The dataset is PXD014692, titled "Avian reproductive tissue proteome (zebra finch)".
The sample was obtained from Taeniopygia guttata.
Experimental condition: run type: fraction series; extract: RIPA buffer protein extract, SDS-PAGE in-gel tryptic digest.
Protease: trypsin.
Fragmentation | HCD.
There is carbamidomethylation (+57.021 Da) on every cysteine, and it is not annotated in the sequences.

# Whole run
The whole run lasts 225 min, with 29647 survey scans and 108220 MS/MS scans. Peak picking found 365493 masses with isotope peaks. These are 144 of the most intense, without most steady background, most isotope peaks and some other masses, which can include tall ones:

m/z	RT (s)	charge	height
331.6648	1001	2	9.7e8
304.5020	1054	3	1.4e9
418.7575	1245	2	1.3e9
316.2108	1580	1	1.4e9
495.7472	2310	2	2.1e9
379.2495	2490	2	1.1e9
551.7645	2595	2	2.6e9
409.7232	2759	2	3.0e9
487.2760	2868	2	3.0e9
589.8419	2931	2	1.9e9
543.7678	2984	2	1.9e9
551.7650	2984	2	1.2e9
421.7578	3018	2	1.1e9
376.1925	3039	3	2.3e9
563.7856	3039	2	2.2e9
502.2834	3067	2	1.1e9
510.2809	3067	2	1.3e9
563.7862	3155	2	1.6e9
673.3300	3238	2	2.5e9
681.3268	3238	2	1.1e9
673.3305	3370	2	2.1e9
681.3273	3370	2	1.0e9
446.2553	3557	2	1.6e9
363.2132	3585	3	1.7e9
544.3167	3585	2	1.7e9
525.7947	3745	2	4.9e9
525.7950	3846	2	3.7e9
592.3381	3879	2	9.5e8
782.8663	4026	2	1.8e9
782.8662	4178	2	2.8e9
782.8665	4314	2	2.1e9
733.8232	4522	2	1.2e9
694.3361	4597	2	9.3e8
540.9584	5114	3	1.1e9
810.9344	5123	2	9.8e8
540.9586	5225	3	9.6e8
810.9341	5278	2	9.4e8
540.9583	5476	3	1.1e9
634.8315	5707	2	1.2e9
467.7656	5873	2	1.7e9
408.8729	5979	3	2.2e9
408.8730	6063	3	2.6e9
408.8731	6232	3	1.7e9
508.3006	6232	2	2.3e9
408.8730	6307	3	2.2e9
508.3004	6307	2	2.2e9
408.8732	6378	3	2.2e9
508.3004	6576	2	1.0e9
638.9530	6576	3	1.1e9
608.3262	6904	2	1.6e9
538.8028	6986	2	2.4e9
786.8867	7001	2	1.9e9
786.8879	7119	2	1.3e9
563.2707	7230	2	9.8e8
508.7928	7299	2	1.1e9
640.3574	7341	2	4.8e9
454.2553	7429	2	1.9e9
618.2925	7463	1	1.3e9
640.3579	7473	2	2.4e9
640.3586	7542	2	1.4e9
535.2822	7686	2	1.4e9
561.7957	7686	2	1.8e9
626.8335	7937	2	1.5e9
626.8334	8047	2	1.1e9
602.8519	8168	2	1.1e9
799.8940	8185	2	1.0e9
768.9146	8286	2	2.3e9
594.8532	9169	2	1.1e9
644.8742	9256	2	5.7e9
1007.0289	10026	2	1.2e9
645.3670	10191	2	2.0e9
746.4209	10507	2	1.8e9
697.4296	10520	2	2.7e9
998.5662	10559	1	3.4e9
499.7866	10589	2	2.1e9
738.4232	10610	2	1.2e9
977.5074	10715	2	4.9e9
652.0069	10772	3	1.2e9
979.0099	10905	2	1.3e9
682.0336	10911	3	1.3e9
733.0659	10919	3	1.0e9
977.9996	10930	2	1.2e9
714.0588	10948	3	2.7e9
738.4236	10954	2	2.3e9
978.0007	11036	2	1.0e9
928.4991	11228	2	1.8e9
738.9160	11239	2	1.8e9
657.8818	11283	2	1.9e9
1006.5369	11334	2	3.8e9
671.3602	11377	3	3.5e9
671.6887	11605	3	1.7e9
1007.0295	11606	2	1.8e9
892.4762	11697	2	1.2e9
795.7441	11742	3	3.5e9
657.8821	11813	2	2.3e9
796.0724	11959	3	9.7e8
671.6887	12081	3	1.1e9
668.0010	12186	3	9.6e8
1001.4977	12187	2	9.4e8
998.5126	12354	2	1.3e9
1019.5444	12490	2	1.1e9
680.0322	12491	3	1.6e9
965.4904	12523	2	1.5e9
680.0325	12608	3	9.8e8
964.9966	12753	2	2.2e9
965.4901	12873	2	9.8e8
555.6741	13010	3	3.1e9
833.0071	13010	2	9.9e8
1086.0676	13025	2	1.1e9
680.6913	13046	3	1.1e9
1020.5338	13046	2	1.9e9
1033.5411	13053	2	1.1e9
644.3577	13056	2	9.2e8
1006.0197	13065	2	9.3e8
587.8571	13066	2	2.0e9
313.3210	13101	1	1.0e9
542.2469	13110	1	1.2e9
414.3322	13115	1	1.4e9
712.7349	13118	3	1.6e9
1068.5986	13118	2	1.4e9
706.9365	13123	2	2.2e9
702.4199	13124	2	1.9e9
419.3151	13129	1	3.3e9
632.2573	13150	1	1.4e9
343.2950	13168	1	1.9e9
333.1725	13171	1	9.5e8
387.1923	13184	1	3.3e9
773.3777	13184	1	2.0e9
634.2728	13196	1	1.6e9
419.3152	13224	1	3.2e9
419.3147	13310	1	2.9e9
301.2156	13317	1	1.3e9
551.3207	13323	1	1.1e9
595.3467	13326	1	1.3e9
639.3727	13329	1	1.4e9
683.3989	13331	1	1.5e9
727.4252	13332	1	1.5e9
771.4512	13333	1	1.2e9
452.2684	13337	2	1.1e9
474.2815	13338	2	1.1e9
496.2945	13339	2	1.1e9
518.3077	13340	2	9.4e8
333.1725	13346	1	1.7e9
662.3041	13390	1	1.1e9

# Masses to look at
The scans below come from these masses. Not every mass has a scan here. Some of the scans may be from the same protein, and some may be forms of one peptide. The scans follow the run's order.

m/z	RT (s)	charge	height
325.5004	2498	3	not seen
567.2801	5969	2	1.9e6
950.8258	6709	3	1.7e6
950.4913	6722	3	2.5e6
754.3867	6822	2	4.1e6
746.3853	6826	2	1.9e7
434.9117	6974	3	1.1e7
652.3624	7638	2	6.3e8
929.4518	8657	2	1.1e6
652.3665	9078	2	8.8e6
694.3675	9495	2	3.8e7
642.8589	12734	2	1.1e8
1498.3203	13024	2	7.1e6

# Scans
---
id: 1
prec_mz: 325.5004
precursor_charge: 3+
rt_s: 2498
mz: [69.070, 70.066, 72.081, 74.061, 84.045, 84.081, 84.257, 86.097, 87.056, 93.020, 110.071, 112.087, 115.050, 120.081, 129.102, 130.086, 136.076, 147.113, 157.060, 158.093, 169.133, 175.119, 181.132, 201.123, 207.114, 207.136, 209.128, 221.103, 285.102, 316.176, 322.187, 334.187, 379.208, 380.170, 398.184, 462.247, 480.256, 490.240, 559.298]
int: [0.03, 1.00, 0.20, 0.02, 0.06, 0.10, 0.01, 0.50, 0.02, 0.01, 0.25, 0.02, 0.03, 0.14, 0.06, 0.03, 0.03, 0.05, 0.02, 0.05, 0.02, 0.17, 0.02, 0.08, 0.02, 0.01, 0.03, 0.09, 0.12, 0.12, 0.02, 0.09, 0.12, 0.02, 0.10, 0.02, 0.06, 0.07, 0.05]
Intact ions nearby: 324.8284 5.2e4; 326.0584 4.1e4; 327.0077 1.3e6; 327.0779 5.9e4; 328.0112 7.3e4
Rank 1: HM(ox)LPTGFR (confident, 99%)
Marked peaks:
| m/z | ion |
|---|---|
| 70.07 | imm(P) |
| 74.06 | imm(T) |
| 86.10 | imm(L/I) |
| 110.07 | imm(H) |
| 112.09 | imm(R-NH3) |
| 120.08 | imm(F) |
| 158.09 | y1-NH3 |
| 175.12 | y1 |
| 221.10 | b2-CH4SO |
| 285.10 | b2 |
| 322.19 | y2 |
| 334.19 | b3-CH4SO |
| 379.21 | y3 |
| 398.18 | b3 |
| 462.25 | y4-H2O |
| 480.26 | y4 |
| 559.30 | y5-H2O |

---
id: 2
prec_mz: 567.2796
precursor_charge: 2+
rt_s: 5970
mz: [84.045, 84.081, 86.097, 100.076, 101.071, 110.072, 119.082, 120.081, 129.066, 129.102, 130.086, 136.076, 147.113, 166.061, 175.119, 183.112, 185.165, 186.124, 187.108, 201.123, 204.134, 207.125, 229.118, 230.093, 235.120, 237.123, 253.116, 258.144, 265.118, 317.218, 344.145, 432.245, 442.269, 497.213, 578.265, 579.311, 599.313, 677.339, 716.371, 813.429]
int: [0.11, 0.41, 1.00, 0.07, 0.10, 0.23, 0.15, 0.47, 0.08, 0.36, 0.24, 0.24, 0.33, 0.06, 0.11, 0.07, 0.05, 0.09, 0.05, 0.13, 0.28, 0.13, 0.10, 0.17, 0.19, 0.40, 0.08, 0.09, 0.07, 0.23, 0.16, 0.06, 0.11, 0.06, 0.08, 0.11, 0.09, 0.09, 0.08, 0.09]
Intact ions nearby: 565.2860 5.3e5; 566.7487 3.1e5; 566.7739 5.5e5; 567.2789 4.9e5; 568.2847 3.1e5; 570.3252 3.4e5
Rank 1: LDDLVNW(diox)AR (likely, 65%)
Marked peaks:
| m/z | ion |
|---|---|
| 86.10 | imm(L/I) |
| 175.12 | y1 |
| 201.12 | a2 |
| 229.12 | b2 |
| 344.15 | b3 |
| 578.27 | y4 |
| 677.34 | y5 |

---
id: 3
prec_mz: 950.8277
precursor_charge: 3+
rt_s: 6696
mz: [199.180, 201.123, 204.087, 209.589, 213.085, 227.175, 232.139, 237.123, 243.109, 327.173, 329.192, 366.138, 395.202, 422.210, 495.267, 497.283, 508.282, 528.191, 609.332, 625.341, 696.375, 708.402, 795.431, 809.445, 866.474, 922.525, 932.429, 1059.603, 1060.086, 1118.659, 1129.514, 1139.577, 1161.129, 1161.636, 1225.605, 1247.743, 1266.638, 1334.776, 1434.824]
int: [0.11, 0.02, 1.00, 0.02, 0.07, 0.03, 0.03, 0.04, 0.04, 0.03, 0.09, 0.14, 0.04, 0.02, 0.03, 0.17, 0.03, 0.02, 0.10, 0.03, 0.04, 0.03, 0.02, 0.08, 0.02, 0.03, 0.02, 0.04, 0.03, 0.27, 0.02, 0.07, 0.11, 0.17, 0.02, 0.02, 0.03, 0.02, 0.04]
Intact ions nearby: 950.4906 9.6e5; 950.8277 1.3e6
Rank 1: LINQN(HexNAc2Hex2)TTSKPVLTVTLYGR via the M+2 peak (probable, 90%)
Marked peaks:
| m/z | ion |
|---|---|
| 199.18 | a2 |
| 201.12 | int TV |
| 204.09 | HexNAc |
| 227.18 | b2 |
| 232.14 | y2 |
| 243.11 | int NQ |
| 366.14 | HexHexNAc |
| 395.20 | y3 |
| 508.28 | y4 |
| 528.19 | Hex2HexNAc |
| 609.33 | y5 |
| 708.40 | y6 |
| 809.45 | y7 |
| 922.53 | y8 |
| 1059.60 | Y0²⁺ |
| 1118.66 | y10 |
| 1161.13 | Y1²⁺ |
| 1161.64 | Y1²⁺ M+1 |
| 1434.82 | y13 |

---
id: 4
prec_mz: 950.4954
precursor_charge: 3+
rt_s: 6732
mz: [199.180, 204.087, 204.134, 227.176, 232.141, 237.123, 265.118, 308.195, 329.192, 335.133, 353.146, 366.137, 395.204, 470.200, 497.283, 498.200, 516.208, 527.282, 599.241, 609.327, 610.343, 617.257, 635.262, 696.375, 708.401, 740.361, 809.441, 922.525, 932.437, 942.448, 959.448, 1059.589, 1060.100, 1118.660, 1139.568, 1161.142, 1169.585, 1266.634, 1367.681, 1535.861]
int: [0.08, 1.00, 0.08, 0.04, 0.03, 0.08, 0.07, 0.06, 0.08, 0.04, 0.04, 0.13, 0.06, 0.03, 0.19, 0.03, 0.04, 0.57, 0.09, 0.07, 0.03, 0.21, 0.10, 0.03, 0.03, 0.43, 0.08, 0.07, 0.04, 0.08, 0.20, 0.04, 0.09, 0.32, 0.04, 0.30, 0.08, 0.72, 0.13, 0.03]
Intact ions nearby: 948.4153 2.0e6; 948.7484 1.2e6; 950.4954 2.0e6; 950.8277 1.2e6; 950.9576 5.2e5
Rank 1: LINQN(HexNAc2Hex2)TTSKPVLTVTLYGR via the M+1 peak (probable, 90%)
Marked peaks:
| m/z | ion |
|---|---|
| 199.18 | a2 |
| 204.09 | HexNAc |
| 227.18 | b2 |
| 232.14 | y2 |
| 366.14 | HexHexNAc |
| 395.20 | y3 |
| 609.33 | y5 |
| 708.40 | y6 |
| 809.44 | y7 |
| 922.53 | y8 |
| 1059.59 | Y0²⁺ |
| 1060.10 | Y0²⁺ M+1 |
| 1118.66 | y10 |
| 1161.14 | Y1²⁺ |
| 1535.86 | y14 |

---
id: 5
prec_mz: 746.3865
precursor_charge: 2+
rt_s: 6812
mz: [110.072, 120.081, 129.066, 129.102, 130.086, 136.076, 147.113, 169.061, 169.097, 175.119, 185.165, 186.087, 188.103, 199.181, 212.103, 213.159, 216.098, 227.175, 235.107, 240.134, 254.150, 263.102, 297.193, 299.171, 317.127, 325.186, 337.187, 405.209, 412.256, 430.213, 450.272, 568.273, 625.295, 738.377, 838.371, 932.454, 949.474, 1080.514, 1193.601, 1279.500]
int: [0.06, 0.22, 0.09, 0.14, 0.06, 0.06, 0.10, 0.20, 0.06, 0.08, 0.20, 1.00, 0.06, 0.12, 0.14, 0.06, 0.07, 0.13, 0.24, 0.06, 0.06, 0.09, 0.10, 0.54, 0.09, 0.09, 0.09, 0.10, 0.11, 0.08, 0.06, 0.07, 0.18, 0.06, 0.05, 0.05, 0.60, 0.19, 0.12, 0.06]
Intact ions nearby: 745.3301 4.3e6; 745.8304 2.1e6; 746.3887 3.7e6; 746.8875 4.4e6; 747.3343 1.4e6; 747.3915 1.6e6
Rank 1: GQILMPNIGYGSNK (confident, 99%)
Marked peaks:
| m/z | ion |
|---|---|
| 129.10 | y1-H2O |
| 130.09 | y1-NH3 |
| 136.08 | imm(Y) |
| 147.11 | y1 |
| 169.06 | b2-NH3 |
| 186.09 | b2 |
| 199.18 | int IL-CO |
| 212.10 | int PN |
| 227.18 | int IL |
| 299.17 | b3 |
| 325.19 | int PNI |
| 405.21 | y4 |
| 412.26 | b4 |
| 568.27 | y5 |
| 625.30 | y6 |
| 738.38 | y7 |
| 932.45 | y9-NH3 |
| 949.47 | y9 |
| 1080.51 | y10 |
| 1193.60 | y11 |

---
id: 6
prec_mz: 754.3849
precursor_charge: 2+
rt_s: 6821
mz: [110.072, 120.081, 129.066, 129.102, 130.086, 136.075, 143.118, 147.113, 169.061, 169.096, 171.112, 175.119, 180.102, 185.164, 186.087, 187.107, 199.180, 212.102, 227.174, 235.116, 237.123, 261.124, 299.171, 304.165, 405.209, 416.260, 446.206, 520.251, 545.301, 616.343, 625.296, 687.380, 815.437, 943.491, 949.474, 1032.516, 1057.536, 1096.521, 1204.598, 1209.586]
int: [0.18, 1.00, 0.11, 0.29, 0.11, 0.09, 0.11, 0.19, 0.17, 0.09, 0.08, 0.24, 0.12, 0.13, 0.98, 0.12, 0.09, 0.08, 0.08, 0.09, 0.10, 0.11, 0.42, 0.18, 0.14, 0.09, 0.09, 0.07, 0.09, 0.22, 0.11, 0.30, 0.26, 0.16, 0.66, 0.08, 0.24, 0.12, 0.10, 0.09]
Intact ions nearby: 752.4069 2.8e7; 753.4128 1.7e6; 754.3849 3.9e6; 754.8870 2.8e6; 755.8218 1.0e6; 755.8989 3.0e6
Rank 1: GQILM(ox)PNIGYGSNK (possible, 40%)
Marked peaks:
| m/z | ion |
|---|---|
| 129.10 | y1-H2O |
| 130.09 | y1-NH3 |
| 136.08 | imm(Y) |
| 147.11 | y1 |
| 169.06 | b2-NH3 |
| 186.09 | b2 |
| 299.17 | b3 |
| 405.21 | y4 |
| 625.30 | y6 |
| 949.47 | y9 |
| 1032.52 | y10-CH4SO |
| 1209.59 | y11 |

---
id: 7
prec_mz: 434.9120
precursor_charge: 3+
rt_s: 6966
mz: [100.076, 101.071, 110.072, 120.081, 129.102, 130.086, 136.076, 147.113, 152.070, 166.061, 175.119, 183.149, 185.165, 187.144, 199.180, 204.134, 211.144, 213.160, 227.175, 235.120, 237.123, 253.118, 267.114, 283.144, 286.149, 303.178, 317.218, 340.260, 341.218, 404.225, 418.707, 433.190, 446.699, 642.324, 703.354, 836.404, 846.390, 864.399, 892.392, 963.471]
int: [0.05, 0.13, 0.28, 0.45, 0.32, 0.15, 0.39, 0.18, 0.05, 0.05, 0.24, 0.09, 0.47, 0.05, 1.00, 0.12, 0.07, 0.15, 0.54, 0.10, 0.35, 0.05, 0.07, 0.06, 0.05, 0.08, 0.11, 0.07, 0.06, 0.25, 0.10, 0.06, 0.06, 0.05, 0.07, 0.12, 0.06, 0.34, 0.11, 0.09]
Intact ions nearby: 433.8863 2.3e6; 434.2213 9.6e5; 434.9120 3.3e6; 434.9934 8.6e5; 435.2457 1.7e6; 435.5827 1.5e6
Rank 1: IILVTDSNKDGK (likely, 80%)
Marked peaks:
| m/z | ion |
|---|---|
| 129.10 | y1-H2O |
| 130.09 | y1-NH3 |
| 147.11 | y1 |
| 199.18 | a2 |
| 204.13 | y2 |
| 227.18 | b2 |
| 340.26 | b3 |
| 846.39 | y8-H2O |
| 864.40 | y8 |
| 963.47 | y9 |

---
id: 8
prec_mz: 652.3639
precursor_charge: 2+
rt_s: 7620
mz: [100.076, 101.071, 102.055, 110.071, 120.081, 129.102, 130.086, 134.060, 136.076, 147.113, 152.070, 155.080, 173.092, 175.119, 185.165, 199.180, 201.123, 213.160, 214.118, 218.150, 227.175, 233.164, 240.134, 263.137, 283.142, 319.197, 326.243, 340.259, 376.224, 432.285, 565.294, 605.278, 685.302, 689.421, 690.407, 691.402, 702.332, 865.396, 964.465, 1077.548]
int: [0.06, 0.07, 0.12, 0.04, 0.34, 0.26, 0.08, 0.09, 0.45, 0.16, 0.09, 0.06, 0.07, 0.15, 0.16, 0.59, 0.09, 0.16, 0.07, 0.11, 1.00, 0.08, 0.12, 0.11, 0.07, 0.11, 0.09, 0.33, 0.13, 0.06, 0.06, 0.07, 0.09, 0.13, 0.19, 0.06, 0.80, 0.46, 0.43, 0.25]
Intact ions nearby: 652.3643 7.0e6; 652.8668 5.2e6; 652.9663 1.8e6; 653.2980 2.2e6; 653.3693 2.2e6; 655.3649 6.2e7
Rank 1: IILVTDSN(deam)KDGK (unlikely, 35%)
Marked peaks:
| m/z | ion |
|---|---|
| 129.10 | y1-H2O |
| 130.09 | y1-NH3 |
| 147.11 | y1 |
| 185.17 | int LV-CO |
| 199.18 | a2 |
| 201.12 | int VT |
| 213.16 | int LV |
| 227.18 | b2 |
| 326.24 | int ILV |
| 340.26 | b3 |
| 865.40 | y8 |
| 964.47 | y9 |
| 1077.55 | y10 |

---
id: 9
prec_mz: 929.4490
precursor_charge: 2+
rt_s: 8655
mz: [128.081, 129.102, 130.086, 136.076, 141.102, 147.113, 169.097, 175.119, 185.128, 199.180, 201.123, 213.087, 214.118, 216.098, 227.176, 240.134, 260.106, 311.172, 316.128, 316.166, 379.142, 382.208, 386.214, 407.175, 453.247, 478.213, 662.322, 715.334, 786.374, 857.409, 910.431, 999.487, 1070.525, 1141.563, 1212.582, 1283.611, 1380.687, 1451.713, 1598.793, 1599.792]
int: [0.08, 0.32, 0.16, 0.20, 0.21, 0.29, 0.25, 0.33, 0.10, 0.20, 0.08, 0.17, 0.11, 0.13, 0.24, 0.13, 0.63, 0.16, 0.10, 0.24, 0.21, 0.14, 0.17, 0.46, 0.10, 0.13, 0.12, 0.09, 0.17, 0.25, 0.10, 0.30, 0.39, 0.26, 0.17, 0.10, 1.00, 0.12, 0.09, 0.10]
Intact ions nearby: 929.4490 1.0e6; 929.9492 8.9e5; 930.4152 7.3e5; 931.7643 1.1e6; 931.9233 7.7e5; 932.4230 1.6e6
Rank 1: VCFAPAAAAAAAAAEEGPGR (confident, 99%)
Marked peaks:
| m/z | ion |
|---|---|
| 141.10 | int AP-CO |
| 169.10 | int AP |
| 175.12 | y1 |
| 214.12 | int AAA |
| 240.13 | int APA |
| 260.11 | b2 |
| 311.17 | int APAA |
| 316.17 | int FAP |
| 379.14 | int CFA |
| 382.21 | int PAAAA |
| 386.21 | y4 |
| 407.18 | b3 |
| 453.25 | int PAAAAA |
| 478.21 | b4 |
| 715.33 | y7 |
| 786.37 | y8 |
| 857.41 | y9 |
| 910.43 | y10-H2O |
| 999.49 | y11 |
| 1070.53 | y12 |
| 1141.56 | y13 |
| 1212.58 | y14 |
| 1380.69 | y16 |
| 1451.71 | y17 |
| 1598.79 | y18 |
| 1599.79 | y18 M+1 |

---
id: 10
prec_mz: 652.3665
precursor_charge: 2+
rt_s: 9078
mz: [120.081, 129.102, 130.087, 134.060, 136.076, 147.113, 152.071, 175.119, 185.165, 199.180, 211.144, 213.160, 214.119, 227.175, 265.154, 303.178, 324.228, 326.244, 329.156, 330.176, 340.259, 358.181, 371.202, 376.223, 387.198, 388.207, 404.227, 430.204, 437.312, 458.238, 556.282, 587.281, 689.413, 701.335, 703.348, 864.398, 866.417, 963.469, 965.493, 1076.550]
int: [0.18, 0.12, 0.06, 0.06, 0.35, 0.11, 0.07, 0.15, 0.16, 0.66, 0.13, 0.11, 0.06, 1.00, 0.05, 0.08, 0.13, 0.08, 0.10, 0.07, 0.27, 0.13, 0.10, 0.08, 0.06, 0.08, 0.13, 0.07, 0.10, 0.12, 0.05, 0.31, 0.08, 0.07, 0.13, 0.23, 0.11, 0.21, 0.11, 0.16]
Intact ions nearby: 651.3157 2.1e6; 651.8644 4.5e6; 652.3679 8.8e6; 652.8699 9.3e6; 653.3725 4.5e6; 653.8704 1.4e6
Rank 1: IILVTDSNKDGK via the M+1 peak (likely, 70%)
Marked peaks:
| m/z | ion |
|---|---|
| 129.10 | y1-H2O |
| 130.09 | y1-NH3 |
| 147.11 | y1 |
| 185.17 | int LV-CO |
| 199.18 | a2 |
| 213.16 | int LV |
| 227.18 | b2 |
| 326.24 | int ILV |
| 330.18 | int SNK |
| 340.26 | b3 |
| 864.40 | y8 |
| 963.47 | y9 |
| 1076.55 | y10 |

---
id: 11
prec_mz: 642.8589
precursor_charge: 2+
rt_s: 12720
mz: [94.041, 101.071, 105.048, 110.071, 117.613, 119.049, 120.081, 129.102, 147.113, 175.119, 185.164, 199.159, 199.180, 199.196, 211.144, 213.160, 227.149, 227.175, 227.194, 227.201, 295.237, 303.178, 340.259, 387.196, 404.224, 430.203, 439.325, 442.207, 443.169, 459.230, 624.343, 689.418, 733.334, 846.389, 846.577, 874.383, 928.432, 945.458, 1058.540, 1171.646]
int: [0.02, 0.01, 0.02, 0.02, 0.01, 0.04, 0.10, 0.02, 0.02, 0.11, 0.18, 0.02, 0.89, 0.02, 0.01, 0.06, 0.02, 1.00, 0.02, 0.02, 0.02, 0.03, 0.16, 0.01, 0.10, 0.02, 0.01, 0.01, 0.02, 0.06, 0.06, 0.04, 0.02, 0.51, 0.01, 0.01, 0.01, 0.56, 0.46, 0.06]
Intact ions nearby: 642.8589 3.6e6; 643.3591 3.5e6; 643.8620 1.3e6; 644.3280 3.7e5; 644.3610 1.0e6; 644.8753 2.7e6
Rank 1: IILVTD(-h2o)SNKDGK (unlikely, 10%); or IILVTDSNKD(-h2o)GK (unlikely, 10%); or IILVT(-h2o)DSNKDGK (unlikely, 5%)
These differ only in where the modification sits.
Marked peaks for the first candidate:
| m/z | ion |
|---|---|
| 129.10 | y1-H2O |
| 147.11 | y1 |
| 185.16 | int LV-CO |
| 199.18 | a2 |
| 213.16 | int LV |
| 227.18 | b2 |
| 340.26 | b3 |
| 439.33 | b4 |
| 846.39 | y8 |
| 928.43 | y9-NH3 |
| 945.46 | y9 |
| 1058.54 | y10 |
| 1171.65 | y11 |

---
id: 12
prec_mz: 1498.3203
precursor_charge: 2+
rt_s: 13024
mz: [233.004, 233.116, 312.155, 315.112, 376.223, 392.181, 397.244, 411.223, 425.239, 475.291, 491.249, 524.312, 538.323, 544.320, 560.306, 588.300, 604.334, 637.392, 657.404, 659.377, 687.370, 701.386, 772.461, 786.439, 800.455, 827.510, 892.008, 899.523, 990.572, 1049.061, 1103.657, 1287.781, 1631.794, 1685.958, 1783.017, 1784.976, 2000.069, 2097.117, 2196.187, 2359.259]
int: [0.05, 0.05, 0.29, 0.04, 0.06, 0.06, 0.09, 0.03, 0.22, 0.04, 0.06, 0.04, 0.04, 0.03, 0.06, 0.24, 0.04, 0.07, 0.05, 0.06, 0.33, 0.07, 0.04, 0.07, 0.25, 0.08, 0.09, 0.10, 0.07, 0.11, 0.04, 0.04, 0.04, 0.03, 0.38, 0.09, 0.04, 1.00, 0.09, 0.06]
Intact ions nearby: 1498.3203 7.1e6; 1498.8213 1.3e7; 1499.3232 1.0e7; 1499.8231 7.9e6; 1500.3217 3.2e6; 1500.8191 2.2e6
Rank 1: IVPVDIYVPGCPPTAEALLYGILQLQR (confident, 98%)
Marked peaks:
| m/z | ion |
|---|---|
| 312.16 | int PVD |
| 315.11 | int PGC |
| 376.22 | int IYV |
| 392.18 | int DIY |
| 411.22 | int VPVD |
| 425.24 | int PVDI |
| 491.25 | int VDIY |
| 524.31 | b5 |
| 544.32 | y4 |
| 588.30 | int PVDIY |
| 637.39 | b6 |
| 657.40 | y5 |
| 687.37 | int PVDIYV |
| 772.46 | a7 |
| 786.44 | y14-NH3²⁺ |
| 800.46 | b7 |
| 827.51 | y7 |
| 892.01 | y16²⁺ |
| 899.52 | b8 |
| 990.57 | y8 |
| 1049.06 | y19²⁺ |
| 1103.66 | y9 |
| 1287.78 | y11 |
| 1685.96 | y15 |
| 1783.02 | y16 |
| 2000.07 | y18 |
| 2097.12 | y19 |
| 2196.19 | y20 |
| 2359.26 | y21 |

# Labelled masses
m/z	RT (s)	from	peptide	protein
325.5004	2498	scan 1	HM(ox)LPTGFR	60S ribosomal protein L32 (B5G0L7)
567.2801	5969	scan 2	LDDLVNW(diox)AR (uncertain)	NDUFS7, if the peptide is right
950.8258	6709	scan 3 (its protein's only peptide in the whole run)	LINQN(HexNAc2Hex2)TTSKPVLTVTLYGR via the M+2 peak	Pantetheinase (A0A674GGS0) (rests on one peptide)
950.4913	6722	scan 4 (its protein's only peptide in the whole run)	LINQN(HexNAc2Hex2)TTSKPVLTVTLYGR via the M+1 peak	Pantetheinase (A0A674GGS0) (rests on one peptide)
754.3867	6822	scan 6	GQILM(ox)PNIGYGSNK (only a guess)	60S ribosomal protein L32 (B5G0L7), if the peptide is right
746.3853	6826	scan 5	GQILMPNIGYGSNK	60S ribosomal protein L32 (B5G0L7)
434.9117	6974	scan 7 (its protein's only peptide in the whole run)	IILVTDSNKDGK (uncertain)	PLS1, if the peptide is right (rests on one peptide)
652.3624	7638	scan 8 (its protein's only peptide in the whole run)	IILVTDSN(deam)KDGK (only a guess)	PLS1, if the peptide is right (rests on one peptide)
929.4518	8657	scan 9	VCFAPAAAAAAAAAEEGPGR	PPP1R14B
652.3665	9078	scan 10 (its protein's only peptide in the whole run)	IILVTDSNKDGK via the M+1 peak (uncertain)	PLS1, if the peptide is right (rests on one peptide)
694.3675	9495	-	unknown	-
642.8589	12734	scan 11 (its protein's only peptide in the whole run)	IILVTD(-h2o)SNKDGK (only a guess)	PLS1, if the peptide is right (rests on one peptide)
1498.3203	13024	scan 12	IVPVDIYVPGCPPTAEALLYGILQLQR	NDUFS7

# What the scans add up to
- Scans 1 and 5: 2 peptides of 60S ribosomal protein L32 (B5G0L7). These scans cover residues 51-64 and 68-75 of its 135 residues. Scan 6 may belong here too.